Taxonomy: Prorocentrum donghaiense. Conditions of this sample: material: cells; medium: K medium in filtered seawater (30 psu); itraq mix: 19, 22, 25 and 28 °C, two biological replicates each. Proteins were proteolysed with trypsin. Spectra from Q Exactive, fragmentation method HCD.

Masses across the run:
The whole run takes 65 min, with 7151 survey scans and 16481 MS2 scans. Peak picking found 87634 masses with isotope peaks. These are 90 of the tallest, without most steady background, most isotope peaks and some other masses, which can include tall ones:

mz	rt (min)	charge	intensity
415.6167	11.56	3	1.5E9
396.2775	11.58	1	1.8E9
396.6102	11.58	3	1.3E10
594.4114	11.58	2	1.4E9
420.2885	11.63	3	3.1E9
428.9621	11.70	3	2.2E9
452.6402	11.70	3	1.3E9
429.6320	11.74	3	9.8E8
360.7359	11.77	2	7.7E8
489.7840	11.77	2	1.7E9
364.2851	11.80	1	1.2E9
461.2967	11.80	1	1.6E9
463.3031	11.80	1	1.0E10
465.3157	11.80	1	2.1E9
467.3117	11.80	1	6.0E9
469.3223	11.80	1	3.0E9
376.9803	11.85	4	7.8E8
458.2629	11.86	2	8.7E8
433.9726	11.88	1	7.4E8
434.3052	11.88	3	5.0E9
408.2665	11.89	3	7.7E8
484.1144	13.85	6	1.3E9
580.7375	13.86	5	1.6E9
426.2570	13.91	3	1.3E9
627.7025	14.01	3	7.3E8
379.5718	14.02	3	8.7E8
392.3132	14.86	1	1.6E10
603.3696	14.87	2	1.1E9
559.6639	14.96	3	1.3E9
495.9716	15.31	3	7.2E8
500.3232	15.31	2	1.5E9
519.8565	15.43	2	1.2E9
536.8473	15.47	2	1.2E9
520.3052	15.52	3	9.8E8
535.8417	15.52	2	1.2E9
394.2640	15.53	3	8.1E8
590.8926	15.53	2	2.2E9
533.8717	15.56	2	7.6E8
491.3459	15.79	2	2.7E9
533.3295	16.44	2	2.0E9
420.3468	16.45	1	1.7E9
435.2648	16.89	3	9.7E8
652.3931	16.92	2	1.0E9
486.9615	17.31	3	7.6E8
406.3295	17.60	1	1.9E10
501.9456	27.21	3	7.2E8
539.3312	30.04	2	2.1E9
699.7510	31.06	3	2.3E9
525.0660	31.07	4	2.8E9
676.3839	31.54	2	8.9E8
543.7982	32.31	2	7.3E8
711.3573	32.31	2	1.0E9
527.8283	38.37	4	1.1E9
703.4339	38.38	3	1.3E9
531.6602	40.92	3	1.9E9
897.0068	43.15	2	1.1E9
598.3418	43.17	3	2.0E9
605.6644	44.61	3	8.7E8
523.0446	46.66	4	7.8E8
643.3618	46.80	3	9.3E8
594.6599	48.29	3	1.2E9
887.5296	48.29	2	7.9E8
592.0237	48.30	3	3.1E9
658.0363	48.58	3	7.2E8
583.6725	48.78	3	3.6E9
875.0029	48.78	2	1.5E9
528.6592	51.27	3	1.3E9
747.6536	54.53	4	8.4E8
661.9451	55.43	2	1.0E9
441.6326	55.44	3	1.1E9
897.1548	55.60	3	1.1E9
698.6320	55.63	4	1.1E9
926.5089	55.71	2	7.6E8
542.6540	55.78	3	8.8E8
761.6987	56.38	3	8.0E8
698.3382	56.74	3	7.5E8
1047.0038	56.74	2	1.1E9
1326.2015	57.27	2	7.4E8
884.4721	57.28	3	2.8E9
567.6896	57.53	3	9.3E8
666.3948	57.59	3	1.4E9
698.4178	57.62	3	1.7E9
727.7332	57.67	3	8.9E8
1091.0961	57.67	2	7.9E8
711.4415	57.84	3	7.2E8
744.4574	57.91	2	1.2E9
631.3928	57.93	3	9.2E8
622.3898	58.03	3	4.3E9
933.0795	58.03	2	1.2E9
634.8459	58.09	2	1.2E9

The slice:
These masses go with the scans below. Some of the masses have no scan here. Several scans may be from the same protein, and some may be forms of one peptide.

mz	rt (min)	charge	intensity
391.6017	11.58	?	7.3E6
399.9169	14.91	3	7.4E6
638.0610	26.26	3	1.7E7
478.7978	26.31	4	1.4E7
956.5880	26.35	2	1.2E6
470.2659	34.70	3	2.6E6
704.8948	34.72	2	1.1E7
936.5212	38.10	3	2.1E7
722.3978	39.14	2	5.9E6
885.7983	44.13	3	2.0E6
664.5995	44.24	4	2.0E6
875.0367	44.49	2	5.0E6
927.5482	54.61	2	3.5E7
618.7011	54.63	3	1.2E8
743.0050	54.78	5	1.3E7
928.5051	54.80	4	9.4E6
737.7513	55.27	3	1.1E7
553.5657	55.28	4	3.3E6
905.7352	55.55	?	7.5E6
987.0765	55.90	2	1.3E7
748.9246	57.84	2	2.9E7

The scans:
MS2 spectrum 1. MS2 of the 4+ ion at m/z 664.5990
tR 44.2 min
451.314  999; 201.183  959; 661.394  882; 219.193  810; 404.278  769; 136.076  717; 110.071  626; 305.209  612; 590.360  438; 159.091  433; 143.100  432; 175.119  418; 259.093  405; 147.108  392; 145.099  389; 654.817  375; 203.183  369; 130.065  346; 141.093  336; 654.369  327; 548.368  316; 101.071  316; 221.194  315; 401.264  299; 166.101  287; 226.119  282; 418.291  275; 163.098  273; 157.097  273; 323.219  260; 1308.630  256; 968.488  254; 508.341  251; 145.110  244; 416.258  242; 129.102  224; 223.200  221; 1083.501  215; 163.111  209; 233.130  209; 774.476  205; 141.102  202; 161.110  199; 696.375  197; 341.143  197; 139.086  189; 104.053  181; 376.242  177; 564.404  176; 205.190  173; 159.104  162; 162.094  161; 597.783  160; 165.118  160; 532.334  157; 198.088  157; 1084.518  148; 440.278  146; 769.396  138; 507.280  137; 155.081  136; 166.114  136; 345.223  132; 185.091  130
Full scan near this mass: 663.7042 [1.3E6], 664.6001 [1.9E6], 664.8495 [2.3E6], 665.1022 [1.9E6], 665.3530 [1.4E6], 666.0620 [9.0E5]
Annotated peaks: 661.394 b3, 404.278 b1, 110.071 imm H, 305.209 intact tag, 590.360 b2, 159.091 imm W, 175.119 y1, 654.817 y12^2, 654.369 y6, 101.071 imm Q, 1308.630 y12, 968.488 y9, 416.258 y4, 1083.501 y10, 774.476 b4, 341.143 internal PQD, 597.783 y11-17^2, 769.396 y7, 345.223 y3
Top candidate: (itraq8)-VWAIGTGVTASPQDAQDTHAGIR [very strong]
Protein: Triosephosphate isomerase (PCOR1329_LOCUS47733, A0ABN9UF40, Prorocentrum cordatum)

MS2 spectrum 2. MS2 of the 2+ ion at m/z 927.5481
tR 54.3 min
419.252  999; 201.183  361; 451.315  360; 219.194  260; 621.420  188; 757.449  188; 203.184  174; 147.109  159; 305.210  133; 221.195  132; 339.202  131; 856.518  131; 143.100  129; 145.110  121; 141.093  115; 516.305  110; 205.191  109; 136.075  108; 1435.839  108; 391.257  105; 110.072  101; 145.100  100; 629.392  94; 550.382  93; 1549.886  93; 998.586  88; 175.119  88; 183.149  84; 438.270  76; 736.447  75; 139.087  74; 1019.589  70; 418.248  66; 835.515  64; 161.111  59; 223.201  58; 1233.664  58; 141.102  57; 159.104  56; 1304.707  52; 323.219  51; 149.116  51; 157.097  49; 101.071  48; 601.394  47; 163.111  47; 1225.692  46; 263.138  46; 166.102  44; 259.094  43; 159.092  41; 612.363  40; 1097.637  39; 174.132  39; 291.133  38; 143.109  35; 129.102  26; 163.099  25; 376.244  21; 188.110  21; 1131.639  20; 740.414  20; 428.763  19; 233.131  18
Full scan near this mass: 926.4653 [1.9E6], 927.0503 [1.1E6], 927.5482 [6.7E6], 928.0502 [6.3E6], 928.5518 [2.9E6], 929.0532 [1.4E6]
Annotated peaks: 419.252 b1, 451.315 y1, 621.420 y3, 757.449 b4, 305.210 intact tag, 339.202 internal PIQ, 856.518 b5, 516.305 b2, 136.075 imm Y, 1435.839 y10, 391.257 a1, 629.392 b3, 550.382 y2, 998.586 y6, 438.270 internal PIQV, 736.447 y4, 1019.589 b6, 835.515 y5, 1233.664 b8, 1304.707 b9, 101.071 imm Q, 601.394 a3, 1225.692 y8, 263.138 internal VY, 612.363 b3-17, 1097.637 y7, 740.414 b4-17
Top candidate: (itraq8)-NPIQVYVDAVK(itraq8) [very strong]
Protein: Small ribosomal subunit protein uS7 domain-containing protein (PCOR1329_LOCUS67788, A0ABN9WM38, Prorocentrum cordatum)

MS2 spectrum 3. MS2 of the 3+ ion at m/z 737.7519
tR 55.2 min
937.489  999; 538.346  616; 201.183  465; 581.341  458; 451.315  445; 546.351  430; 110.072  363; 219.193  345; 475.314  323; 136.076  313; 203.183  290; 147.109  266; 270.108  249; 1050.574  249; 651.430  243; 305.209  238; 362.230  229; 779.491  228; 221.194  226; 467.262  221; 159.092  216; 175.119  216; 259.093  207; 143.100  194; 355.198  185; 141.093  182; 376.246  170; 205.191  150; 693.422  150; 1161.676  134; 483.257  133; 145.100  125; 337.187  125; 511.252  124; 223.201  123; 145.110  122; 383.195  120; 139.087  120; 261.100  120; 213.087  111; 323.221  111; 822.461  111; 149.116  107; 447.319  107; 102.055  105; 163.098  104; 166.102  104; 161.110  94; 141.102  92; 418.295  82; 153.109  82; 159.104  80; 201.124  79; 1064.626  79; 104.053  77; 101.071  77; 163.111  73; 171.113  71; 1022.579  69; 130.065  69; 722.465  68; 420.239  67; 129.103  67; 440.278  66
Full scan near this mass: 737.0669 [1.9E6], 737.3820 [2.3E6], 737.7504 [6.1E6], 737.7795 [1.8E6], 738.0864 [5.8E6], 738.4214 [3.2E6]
Annotated peaks: 937.489 b6, 538.346 y2, 451.315 y1, 546.351 b3, 475.314 b2, 270.108 internal PN(deam)G, 651.430 y3, 305.209 intact tag, 362.230 b1, 693.422 b4, 822.461 b5, 447.319 a2, 102.055 imm E, 722.465 y4
Top candidate: (itraq8)-GIAFEDVPN(deam)GLAALSK(itraq8) [strong]
Protein: Uncharacterized protein (PCOR1329_LOCUS79069, A0ABN9XVI2, Prorocentrum cordatum)

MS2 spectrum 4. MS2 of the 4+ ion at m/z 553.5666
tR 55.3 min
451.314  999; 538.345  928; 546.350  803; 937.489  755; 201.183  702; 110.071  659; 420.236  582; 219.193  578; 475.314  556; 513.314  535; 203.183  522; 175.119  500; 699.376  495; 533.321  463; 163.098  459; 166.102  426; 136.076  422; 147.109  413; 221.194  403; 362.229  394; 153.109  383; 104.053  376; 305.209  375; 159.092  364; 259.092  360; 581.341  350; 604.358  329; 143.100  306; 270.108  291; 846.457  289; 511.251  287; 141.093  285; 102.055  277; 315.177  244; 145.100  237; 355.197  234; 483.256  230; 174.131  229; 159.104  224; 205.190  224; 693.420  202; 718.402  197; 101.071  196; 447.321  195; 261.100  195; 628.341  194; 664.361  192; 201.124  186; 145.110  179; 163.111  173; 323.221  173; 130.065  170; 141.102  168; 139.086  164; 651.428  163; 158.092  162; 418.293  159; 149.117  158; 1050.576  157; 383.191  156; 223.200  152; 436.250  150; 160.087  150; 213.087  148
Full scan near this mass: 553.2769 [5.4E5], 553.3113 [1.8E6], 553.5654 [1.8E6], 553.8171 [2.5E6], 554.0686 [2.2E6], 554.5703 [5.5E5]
The same neutral mass as scan 3, at another charge and at about the same time. Recurring here: scan 3's b1, b2, b3, b4, b6, y1, y2 and y3.
Annotated peaks: 451.314 y1, 538.345 y2, 546.350 b3, 937.489 b6, 475.314 b2, 362.229 b1, 305.209 intact tag, 270.108 internal PN(deam)G, 102.055 imm E, 693.420 b4, 447.321 a2, 651.428 y3, 383.191 internal PN(deam)GL
Top candidate: (itraq8)-GIAFEDVPN(deam)GLAALSK(itraq8) [strong]
Protein: Uncharacterized protein (PCOR1329_LOCUS79069, A0ABN9XVI2, Prorocentrum cordatum)

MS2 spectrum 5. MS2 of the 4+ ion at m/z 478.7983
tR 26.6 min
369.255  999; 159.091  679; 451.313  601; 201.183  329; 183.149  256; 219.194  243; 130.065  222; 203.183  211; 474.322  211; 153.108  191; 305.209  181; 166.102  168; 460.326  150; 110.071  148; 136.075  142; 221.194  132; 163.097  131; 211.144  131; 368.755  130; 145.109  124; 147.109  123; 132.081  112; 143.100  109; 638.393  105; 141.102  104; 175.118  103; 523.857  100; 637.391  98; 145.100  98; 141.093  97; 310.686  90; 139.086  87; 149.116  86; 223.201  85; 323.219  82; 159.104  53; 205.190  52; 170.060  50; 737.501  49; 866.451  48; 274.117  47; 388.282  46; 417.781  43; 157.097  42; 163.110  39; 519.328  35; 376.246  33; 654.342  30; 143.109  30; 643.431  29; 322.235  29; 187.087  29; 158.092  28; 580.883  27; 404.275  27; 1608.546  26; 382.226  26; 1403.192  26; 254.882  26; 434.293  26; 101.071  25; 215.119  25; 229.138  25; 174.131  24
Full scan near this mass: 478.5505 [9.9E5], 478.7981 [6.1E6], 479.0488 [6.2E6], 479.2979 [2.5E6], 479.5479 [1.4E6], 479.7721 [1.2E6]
Annotated peaks: 369.255 b1^2, 159.091 imm W, 451.313 y1, 474.322 b3^2, 305.209 intact tag, 638.393 b7^2, 523.857 b4^2, 637.391 y2, 310.686 y2-17^2, 737.501 b1, 866.451 y5, 417.781 b2^2, 580.883 b6^2
Top candidate: (itraq8)-K(itraq8)PIVGGN(deam)WK(itraq8) [strong]
Protein: Triosephosphate isomerase (PCOR1329_LOCUS47733, A0ABN9UF40, Prorocentrum cordatum)

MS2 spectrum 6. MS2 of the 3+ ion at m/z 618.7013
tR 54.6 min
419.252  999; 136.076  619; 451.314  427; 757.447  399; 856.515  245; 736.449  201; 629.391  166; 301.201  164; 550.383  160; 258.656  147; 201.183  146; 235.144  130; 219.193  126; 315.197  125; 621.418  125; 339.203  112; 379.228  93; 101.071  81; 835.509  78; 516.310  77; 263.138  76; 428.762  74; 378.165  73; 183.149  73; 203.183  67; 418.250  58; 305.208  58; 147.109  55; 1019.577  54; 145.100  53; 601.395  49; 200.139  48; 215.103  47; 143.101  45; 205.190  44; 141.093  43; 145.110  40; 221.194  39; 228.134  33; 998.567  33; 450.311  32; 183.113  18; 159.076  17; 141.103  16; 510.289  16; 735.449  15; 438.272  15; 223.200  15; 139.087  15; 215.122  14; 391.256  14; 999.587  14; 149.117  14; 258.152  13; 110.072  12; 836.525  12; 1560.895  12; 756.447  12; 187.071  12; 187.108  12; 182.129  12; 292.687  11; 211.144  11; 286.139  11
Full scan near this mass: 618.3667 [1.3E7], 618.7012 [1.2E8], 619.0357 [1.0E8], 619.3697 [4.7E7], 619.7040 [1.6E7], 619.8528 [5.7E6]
The same neutral mass as scan 2, in a different charge state and at about the same time. Recurring here: scan 2's b5, b6, y1, y2, y3, y4, y5 and y6.
Annotated peaks: 419.252 b1, 136.076 imm Y, 451.314 y1, 757.447 b4, 856.515 b5, 736.449 y4, 629.391 b3, 550.383 y2, 235.144 internal VY-28, 621.418 y3, 339.203 internal PIQ, 101.071 imm Q, 835.509 y5, 516.310 b2, 263.138 internal VY, 378.165 internal YVD, 183.149 internal PI-28, 305.208 intact tag, 1019.577 b6, 601.395 a3, 200.139 internal QV-28, 215.103 internal VD, 228.134 internal QV, 998.567 y6, 159.076 internal DA-28, 391.256 a1, 187.071 internal DA, 187.108 internal VD-28, 211.144 internal PI, 286.139 internal VDA
Top candidate: (itraq8)-NPIQVYVDAVK(itraq8) [very strong]
Protein: Small ribosomal subunit protein uS7 domain-containing protein (PCOR1329_LOCUS67788, A0ABN9WM38, Prorocentrum cordatum)

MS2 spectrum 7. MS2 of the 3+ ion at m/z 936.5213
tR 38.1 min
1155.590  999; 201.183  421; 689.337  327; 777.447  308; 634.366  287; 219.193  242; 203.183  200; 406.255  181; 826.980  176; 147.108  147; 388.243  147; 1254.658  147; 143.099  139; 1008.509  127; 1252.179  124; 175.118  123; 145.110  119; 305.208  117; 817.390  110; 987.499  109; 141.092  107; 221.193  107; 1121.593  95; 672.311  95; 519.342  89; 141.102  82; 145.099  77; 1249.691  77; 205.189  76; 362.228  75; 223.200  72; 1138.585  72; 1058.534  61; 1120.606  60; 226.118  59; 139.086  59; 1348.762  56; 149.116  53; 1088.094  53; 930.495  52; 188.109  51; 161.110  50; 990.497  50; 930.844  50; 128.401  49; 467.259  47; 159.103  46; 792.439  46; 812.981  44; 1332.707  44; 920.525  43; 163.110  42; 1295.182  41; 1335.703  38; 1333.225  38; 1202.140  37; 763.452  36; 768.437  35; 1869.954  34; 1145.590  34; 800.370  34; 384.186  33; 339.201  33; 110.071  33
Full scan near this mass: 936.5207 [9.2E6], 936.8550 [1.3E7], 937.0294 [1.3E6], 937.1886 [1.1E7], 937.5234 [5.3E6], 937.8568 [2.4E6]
Annotated peaks: 1155.590 b8, 175.118 y1, 1202.140 y19^2, 110.071 imm H
Top candidate: (itraq8)-VGDAHEELGETVSK(itraq8)IPVYVR via the M+1 peak [very weak]; alternatively (itraq8)-IADERAAGK(itraq8)AASLQPQQM(ox)AAR [very weak]
Another sequence also explains some of the peaks.
Protein: Dynamin GTPase domain-containing protein (PCOR1329_LOCUS55112, A0ABN9V8X9, Prorocentrum cordatum), if the peptide is right

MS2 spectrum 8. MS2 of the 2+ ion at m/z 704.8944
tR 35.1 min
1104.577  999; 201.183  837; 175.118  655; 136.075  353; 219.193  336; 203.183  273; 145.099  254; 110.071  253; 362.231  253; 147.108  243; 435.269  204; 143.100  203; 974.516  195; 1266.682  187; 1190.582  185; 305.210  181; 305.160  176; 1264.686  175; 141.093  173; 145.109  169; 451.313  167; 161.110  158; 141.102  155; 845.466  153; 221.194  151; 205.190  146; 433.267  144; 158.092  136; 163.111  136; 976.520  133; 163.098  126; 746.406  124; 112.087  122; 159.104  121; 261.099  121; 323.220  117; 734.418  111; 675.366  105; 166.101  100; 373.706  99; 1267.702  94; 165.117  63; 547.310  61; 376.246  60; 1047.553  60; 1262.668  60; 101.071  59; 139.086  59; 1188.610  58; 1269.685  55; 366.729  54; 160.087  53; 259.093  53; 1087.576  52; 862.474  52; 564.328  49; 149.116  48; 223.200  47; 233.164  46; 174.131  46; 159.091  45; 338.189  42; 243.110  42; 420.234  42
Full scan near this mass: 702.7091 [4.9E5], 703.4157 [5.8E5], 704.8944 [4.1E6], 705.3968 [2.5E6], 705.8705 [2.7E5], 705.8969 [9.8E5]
Annotated peaks: 175.118 y1, 362.231 b1, 435.269 y3, 974.516 b7, 305.210 intact tag, 305.160 y2-17, 845.466 b6, 433.267 b2, 158.092 y1-17, 976.520 y8, 746.406 b5, 112.087 imm R-17, 734.418 y6, 675.366 b4, 547.310 b3, 1047.553 y9, 101.071 imm Q, 862.474 y7
Top candidate: (itraq8)-GANQAVELFR [very strong]
Protein: Carrier domain-containing protein (PCOR1329_LOCUS29076, A0ABN9SH56, Prorocentrum cordatum)

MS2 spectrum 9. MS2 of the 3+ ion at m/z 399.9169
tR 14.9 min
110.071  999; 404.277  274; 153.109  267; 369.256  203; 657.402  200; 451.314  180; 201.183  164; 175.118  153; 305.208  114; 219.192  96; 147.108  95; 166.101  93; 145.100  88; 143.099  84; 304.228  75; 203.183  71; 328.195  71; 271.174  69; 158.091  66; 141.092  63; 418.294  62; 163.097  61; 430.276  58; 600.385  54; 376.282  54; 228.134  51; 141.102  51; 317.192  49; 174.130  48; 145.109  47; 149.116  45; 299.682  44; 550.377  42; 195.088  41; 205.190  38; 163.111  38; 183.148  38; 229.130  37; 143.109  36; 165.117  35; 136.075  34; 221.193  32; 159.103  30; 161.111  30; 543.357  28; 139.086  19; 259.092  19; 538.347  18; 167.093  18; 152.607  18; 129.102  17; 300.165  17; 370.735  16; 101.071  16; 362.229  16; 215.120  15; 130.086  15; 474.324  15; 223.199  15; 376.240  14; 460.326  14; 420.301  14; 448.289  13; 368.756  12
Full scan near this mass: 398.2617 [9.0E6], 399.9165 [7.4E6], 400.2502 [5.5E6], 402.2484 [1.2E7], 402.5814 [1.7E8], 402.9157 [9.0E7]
Annotated peaks: 110.071 imm H, 404.277 b1, 657.402 y7, 175.118 y1, 328.195 b4^2, 271.174 b2^2, 158.091 y1-17, 430.276 y4, 600.385 y6, 376.282 a1, 228.134 internal GGL, 317.192 y3, 299.682 b3^2, 195.088 internal HG, 229.130 y2-17, 159.103 y3^2, 543.357 y5, 167.093 internal HG-28, 300.165 y3-17
Top candidate: (itraq8)-VHGGLLAAR [very strong]
Protein: MGS-like domain-containing protein (PCOR1329_LOCUS47688, A0ABN9UFV4, Prorocentrum cordatum)

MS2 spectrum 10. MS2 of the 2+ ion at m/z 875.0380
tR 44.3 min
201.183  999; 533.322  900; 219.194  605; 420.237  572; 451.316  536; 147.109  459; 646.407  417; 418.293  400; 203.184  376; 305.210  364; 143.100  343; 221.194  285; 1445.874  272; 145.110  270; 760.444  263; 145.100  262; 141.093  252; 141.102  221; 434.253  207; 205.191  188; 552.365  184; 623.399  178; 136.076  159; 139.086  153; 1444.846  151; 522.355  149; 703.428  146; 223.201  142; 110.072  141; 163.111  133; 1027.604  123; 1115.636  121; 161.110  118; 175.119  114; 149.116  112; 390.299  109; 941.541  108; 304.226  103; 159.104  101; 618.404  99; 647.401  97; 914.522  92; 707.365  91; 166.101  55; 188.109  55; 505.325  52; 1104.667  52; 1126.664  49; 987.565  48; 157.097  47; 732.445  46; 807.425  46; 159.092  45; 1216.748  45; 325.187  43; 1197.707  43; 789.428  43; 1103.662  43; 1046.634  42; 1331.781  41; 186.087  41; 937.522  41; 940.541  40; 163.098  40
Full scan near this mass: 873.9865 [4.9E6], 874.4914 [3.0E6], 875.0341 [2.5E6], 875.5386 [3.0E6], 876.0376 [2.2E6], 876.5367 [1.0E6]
Annotated peaks: 533.322 b2, 451.316 y1, 646.407 b3, 418.293 b1, 305.210 intact tag, 552.365 y2, 623.399 y3, 703.428 b4, 1027.604 b7, 390.299 a1, 618.404 a3, 914.522 b6, 505.325 a2, 1104.667 y8 13C, 1126.664 b8, 1216.748 y9, 325.187 internal PNL, 1197.707 b9, 1103.662 y8, 1046.634 y7, 1331.781 y10
Top candidate: (itraq8)-IDLGPNLVATK(itraq8) [very strong]
Protein: Uncharacterized protein (PCOR1329_LOCUS39572, A0ABN9TJB8, Prorocentrum cordatum)

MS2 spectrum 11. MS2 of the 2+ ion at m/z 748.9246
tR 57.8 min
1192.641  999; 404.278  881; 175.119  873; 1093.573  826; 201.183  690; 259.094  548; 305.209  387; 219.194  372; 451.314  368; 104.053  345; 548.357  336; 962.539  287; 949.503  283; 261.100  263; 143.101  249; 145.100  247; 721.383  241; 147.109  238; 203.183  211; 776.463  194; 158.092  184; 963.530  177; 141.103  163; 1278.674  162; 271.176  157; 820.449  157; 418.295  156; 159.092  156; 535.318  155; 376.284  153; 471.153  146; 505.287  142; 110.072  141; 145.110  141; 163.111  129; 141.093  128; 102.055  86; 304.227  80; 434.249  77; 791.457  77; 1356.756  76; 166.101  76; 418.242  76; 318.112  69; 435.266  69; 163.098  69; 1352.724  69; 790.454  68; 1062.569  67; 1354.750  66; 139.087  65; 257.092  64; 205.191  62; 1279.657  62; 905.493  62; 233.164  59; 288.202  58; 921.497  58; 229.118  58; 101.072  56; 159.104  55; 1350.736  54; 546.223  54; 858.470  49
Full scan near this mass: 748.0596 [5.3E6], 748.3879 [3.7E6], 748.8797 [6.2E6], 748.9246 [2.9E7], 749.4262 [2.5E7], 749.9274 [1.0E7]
Annotated peaks: 404.278 b1, 175.119 y1, 1093.573 y9, 305.209 intact tag, 104.053 imm M, 548.357 y4, 962.539 y8, 949.503 b6, 721.383 b4, 776.463 y6, 158.092 y1-17, 271.176 y2-17, 820.449 b5, 535.318 b2, 376.284 a1, 102.055 imm E, 418.242 y3-17, 318.112 internal MGE, 435.266 y3, 1062.569 b7, 905.493 y7, 288.202 y2, 921.497 a6, 229.118 internal EV
Top candidate: (itraq8)-VMGEVEIFLR [very strong]
Protein: a variant or close relative of Dynamin GTPase domain-containing protein (PCOR1329_LOCUS55112, A0ABN9V8X9, Prorocentrum cordatum)

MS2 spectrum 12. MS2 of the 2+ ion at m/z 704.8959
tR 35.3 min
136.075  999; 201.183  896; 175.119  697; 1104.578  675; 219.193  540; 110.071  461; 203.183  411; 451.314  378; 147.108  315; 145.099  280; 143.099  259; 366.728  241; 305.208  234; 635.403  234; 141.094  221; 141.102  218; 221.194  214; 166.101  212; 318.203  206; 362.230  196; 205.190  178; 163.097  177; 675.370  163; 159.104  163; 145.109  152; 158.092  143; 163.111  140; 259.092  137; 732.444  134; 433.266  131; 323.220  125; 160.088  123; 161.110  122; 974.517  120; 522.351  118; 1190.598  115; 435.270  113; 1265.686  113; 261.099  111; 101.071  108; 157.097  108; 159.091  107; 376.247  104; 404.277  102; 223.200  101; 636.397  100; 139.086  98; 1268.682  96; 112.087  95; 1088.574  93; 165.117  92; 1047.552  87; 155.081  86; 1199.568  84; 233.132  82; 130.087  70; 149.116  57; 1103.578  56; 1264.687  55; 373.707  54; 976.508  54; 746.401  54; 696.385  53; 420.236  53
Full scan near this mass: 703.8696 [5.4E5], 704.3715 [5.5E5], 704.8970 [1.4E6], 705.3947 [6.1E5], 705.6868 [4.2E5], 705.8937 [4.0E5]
The same precursor as scan 8 and at about the same time. Shared peaks include that scan's b2, b4, b5, b7, y1, y3, y8 and y9.
Annotated peaks: 175.119 y1, 362.230 b1, 675.370 b4, 158.092 y1-17, 433.266 b2, 974.517 b7, 435.270 y3, 101.071 imm Q, 112.087 imm R-17, 1047.552 y9, 976.508 y8, 746.401 b5, 696.385 parent-17^2
Top candidate: (itraq8)-GANQAVELFR [strong]
Protein: Carrier domain-containing protein (PCOR1329_LOCUS29076, A0ABN9SH56, Prorocentrum cordatum)

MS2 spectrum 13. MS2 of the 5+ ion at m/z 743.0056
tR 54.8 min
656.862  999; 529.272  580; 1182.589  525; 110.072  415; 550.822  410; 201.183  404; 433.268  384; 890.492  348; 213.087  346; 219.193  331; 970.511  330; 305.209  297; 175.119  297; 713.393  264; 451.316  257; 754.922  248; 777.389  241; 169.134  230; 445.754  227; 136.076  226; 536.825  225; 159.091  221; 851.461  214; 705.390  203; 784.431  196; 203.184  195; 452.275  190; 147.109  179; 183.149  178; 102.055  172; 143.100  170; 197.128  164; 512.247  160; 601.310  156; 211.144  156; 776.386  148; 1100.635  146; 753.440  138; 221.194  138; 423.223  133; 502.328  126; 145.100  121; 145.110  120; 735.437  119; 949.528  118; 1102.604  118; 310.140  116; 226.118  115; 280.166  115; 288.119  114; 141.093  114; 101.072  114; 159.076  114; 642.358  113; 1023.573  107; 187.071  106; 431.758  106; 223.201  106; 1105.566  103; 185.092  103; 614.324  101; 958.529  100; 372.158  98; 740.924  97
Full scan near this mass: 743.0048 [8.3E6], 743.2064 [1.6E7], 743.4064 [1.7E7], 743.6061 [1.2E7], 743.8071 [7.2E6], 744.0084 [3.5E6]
Annotated peaks: 656.862 b9^2, 529.272 y4, 1182.589 y10, 110.072 imm H, 550.822 b7^2, 890.492 b5, 213.087 internal PD, 970.511 y8, 175.119 y1, 713.393 y6, 754.922 b11^2, 169.134 internal PV-28, 445.754 b5^2, 159.091 imm W, 851.461 y12^2, 705.390 b10^2, 784.431 y7, 452.275 b1, 183.149 internal PL-28, 102.055 imm E, 197.128 internal PV, 512.247 y4-17, 211.144 internal PL, 1100.635 b7, 753.440 b4, 423.223 internal PLPD, 735.437 b4-18, 949.528 y14-18^2, 310.140 internal PDP, 226.118 internal PQ, 288.119 internal TGE, 101.072 imm Q, 159.076 internal TG, 642.358 y5, 187.071 internal GE, 185.092 internal PD-28, 958.529 y14^2
Top candidate: (itraq8)-FVTTHPLPDPVTGETLSK(itraq8)PDWAALPQER [very strong]
Protein: Glutaredoxin 2 C-terminal domain-containing protein (PCOR1329_LOCUS57826, A0ABN9VHM4, Prorocentrum cordatum)

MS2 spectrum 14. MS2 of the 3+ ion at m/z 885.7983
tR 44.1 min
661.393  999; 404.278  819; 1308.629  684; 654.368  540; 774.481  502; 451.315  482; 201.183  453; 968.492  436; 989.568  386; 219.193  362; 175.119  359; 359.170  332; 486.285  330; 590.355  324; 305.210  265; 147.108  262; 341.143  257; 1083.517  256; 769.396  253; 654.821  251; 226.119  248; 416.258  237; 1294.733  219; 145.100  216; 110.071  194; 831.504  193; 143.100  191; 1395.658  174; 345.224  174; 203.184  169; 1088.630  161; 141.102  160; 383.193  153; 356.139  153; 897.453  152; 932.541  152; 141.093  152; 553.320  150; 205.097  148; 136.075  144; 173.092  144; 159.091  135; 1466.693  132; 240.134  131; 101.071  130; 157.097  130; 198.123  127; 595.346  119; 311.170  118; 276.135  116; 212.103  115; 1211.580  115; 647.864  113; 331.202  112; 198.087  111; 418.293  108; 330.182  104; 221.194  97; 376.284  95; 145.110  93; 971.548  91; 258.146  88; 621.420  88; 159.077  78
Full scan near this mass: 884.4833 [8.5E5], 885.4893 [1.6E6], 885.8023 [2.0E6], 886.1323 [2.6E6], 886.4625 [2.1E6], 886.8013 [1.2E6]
The same neutral mass as scan 1, in a different charge state and at about the same time. Shared peaks include scan 1's y3, y4, y6, y7, y9, y10, y12 and y12^2.
Annotated peaks: 661.393 b3, 404.278 b1, 1308.629 y12, 654.368 y6, 774.481 b4, 968.492 y9, 989.568 b7, 175.119 y1, 590.355 b2, 305.210 intact tag, 341.143 internal PQD, 1083.517 y10, 769.396 y7, 654.821 y12^2, 226.119 internal PQ, 416.258 y4, 110.071 imm H, 831.504 b5, 1395.658 y13, 345.224 y3, 1088.630 b8, 897.453 y8, 932.541 b6, 553.320 y5, 173.092 internal TA, 159.091 imm W, 1466.693 y14, 240.134 internal TGV-18, 101.071 imm Q, 157.097 internal GV, 198.123 internal PQ-28, 1211.580 y11, 376.284 a1, 971.548 b7-18, 258.146 internal TGV, 159.077 internal GT
Top candidate: (itraq8)-VWAIGTGVTASPQDAQDTHAGIR [very strong]
Protein: Triosephosphate isomerase (PCOR1329_LOCUS47733, A0ABN9UF40, Prorocentrum cordatum)

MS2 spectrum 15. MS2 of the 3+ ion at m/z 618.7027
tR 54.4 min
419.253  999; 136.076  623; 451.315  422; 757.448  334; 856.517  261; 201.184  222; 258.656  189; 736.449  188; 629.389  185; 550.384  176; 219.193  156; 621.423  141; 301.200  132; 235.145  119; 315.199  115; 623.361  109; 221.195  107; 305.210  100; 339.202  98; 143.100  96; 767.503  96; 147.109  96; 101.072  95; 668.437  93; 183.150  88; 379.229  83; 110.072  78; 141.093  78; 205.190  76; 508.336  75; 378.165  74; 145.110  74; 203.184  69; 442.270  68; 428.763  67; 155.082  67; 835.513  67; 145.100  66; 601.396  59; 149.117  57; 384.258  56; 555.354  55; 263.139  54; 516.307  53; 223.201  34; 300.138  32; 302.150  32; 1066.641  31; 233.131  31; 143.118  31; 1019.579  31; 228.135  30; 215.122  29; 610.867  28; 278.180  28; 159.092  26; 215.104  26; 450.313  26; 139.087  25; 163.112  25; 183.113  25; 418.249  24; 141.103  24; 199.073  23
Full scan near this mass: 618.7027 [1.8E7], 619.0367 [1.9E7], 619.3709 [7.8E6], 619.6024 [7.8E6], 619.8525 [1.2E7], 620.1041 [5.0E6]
The same precursor as scan 6 and at about the same time. The peaks in common include that scan's b4, b5, b6, y1, y2, y3, y4 and y5.
Annotated peaks: 419.253 b1, 136.076 imm Y, 451.315 y1, 757.448 b4, 856.517 b5, 736.449 y4, 629.389 b3, 550.384 y2, 621.423 y3, 235.145 internal VY-28, 305.210 intact tag, 339.202 internal PIQ, 101.072 imm Q, 378.165 internal YVD, 835.513 y5, 601.396 a3, 263.139 internal VY, 516.307 b2, 1019.579 b6, 228.135 internal QV, 215.104 internal VD
Top candidate: (itraq8)-NPIQVYVDAVK(itraq8) [very strong]
Protein: Small ribosomal subunit protein uS7 domain-containing protein (PCOR1329_LOCUS67788, A0ABN9WM38, Prorocentrum cordatum)

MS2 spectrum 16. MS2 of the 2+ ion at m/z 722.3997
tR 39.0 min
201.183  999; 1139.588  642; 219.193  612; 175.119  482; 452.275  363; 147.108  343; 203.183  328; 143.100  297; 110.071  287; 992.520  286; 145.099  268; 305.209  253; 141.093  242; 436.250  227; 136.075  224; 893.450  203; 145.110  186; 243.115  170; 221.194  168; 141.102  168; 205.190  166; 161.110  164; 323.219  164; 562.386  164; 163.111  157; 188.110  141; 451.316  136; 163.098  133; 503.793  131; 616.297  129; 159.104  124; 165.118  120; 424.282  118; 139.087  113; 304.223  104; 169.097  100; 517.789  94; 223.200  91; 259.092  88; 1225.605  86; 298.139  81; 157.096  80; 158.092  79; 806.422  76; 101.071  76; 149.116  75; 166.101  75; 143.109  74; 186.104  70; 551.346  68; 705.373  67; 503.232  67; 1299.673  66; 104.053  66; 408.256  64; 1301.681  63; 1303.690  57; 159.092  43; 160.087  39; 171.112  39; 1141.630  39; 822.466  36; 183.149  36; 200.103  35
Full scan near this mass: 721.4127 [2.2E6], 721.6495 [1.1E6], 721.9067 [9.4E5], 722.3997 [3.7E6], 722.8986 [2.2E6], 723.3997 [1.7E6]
Annotated peaks: 175.119 y1, 452.275 b1, 992.520 y9, 893.450 y8, 424.282 a1, 158.092 y1-17, 806.422 y7, 101.071 imm Q, 551.346 b2, 705.373 y6, 104.053 imm M, 822.466 b5-18
Top candidate: (itraq8)-FVSTTMQAVR [strong]
Protein: Uncharacterized protein (PCOR1329_LOCUS52491, A0ABN9UX08, Prorocentrum cordatum)

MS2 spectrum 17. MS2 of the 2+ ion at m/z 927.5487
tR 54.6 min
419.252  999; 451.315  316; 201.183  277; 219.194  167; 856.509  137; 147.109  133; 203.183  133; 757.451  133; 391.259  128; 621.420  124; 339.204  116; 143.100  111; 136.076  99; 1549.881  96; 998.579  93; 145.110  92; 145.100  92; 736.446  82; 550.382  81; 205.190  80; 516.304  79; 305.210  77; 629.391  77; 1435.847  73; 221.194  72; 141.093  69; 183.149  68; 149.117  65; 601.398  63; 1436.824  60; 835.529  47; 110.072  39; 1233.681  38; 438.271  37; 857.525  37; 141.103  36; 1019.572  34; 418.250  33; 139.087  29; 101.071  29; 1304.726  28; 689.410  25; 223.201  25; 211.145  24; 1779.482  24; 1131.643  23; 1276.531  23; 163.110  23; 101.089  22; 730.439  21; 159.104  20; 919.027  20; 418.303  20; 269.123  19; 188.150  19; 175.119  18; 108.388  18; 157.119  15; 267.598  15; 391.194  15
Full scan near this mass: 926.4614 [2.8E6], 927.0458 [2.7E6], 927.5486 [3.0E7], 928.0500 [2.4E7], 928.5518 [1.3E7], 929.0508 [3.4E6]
Same neutral mass as scan 6, in a different charge state and at about the same time. Recurring here: scan 6's b4, b5, b6, y1, y2, y3, y4 and y6.
Annotated peaks: 419.252 b1, 451.315 y1, 856.509 b5, 757.451 b4, 391.259 a1, 621.420 y3, 136.076 imm Y, 998.579 y6, 736.446 y4, 550.382 y2, 516.304 b2, 305.210 intact tag, 629.391 b3, 1435.847 y10, 183.149 internal PI-28, 601.398 a3, 835.529 y5, 1233.681 b8, 438.271 internal PIQV, 1019.572 b6, 101.071 imm Q, 1304.726 b9, 211.145 internal PI, 919.027 parent-17^2, 391.194 internal QVY
Top candidate: (itraq8)-NPIQVYVDAVK(itraq8) [very strong]
Protein: Small ribosomal subunit protein uS7 domain-containing protein (PCOR1329_LOCUS67788, A0ABN9WM38, Prorocentrum cordatum)

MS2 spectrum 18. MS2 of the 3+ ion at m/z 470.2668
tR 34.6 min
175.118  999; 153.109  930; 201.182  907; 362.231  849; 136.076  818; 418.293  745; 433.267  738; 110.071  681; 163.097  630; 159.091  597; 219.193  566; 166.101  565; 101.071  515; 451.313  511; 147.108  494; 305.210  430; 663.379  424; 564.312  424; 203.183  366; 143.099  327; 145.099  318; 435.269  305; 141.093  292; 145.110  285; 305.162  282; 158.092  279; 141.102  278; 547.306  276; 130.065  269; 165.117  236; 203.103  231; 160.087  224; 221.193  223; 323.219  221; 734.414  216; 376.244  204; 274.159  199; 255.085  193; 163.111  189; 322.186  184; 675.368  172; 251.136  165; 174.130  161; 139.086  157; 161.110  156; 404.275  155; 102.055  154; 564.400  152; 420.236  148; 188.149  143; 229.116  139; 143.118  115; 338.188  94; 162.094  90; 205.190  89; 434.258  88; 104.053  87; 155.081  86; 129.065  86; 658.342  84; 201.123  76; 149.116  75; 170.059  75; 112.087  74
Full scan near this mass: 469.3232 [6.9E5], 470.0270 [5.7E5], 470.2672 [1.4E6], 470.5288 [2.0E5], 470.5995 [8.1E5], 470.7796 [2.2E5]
The same neutral mass as scan 12, in a different charge state. The peaks in common include that scan's b1, b2, b4, y1 and y3.
Annotated peaks: 175.118 y1, 362.231 b1, 433.267 b2, 101.071 imm Q, 305.210 intact tag, 663.379 y5, 564.312 y4, 435.269 y3, 305.162 y2-17, 158.092 y1-17, 547.306 b3, 734.414 y6, 322.186 y2, 675.368 b4, 102.055 imm E, 658.342 b4-17, 112.087 imm R-17
Top candidate: (itraq8)-GANQAVELFR [very strong]
Protein: Carrier domain-containing protein (PCOR1329_LOCUS29076, A0ABN9SH56, Prorocentrum cordatum)

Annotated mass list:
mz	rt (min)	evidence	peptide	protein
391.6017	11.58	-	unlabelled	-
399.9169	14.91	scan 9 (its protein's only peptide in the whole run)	(itraq8)-VHGGLLAAR	MGS-like domain-containing protein (A0ABN9UFV4) (rests on one peptide)
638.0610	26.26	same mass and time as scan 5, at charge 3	(itraq8)-K(itraq8)PIVGGN(deam)WK(itraq8)	Triosephosphate isomerase (A0ABN9UF40)
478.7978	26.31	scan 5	(itraq8)-K(itraq8)PIVGGN(deam)WK(itraq8)	Triosephosphate isomerase (A0ABN9UF40)
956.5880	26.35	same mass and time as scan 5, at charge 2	(itraq8)-K(itraq8)PIVGGN(deam)WK(itraq8)	Triosephosphate isomerase (A0ABN9UF40)
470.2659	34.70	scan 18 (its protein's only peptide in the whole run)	(itraq8)-GANQAVELFR	Carrier domain-containing protein (A0ABN9SH56) (rests on one peptide)
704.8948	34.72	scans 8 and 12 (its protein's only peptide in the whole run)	(itraq8)-GANQAVELFR	Carrier domain-containing protein (A0ABN9SH56) (rests on one peptide)
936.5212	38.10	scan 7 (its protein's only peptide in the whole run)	(itraq8)-VGDAHEELGETVSK(itraq8)IPVYVR via the M+1 peak (only a guess)	Dynamin GTPase domain-containing protein (A0ABN9V8X9), if the peptide is right (rests on one peptide)
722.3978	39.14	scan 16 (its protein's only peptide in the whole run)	(itraq8)-FVSTTMQAVR	Uncharacterized protein (A0ABN9UX08) (rests on one peptide)
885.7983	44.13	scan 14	(itraq8)-VWAIGTGVTASPQDAQDTHAGIR	Triosephosphate isomerase (A0ABN9UF40)
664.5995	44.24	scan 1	(itraq8)-VWAIGTGVTASPQDAQDTHAGIR	Triosephosphate isomerase (A0ABN9UF40)
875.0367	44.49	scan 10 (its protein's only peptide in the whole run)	(itraq8)-IDLGPNLVATK(itraq8)	Uncharacterized protein (A0ABN9TJB8) (rests on one peptide)
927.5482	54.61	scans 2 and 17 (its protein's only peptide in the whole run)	(itraq8)-NPIQVYVDAVK(itraq8)	Small ribosomal subunit protein uS7 domain-containing protein (A0ABN9WM38) (rests on one peptide)
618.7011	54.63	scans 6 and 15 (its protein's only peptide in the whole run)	(itraq8)-NPIQVYVDAVK(itraq8)	Small ribosomal subunit protein uS7 domain-containing protein (A0ABN9WM38) (rests on one peptide)
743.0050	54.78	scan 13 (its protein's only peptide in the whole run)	(itraq8)-FVTTHPLPDPVTGETLSK(itraq8)PDWAALPQER	Glutaredoxin 2 C-terminal domain-containing protein (A0ABN9VHM4) (rests on one peptide)
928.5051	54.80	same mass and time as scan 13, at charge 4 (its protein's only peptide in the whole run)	(itraq8)-FVTTHPLPDPVTGETLSK(itraq8)PDWAALPQER	Glutaredoxin 2 C-terminal domain-containing protein (A0ABN9VHM4) (rests on one peptide)
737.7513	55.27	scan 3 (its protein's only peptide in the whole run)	(itraq8)-GIAFEDVPN(deam)GLAALSK(itraq8)	Uncharacterized protein (A0ABN9XVI2) (rests on one peptide)
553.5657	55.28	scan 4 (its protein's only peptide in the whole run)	(itraq8)-GIAFEDVPN(deam)GLAALSK(itraq8)	Uncharacterized protein (A0ABN9XVI2) (rests on one peptide)
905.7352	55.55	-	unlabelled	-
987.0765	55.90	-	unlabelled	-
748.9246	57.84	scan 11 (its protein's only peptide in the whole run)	(itraq8)-VMGEVEIFLR	a variant or close relative of Dynamin GTPase domain-containing protein (A0ABN9V8X9) (rests on one peptide)

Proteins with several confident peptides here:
- Scans 1, 5 and 14: 2 peptides of Triosephosphate isomerase (PCOR1329_LOCUS47733, A0ABN9UF40, Prorocentrum cordatum). These scans cover residues 4-12 and 171-193 of its 257 residues.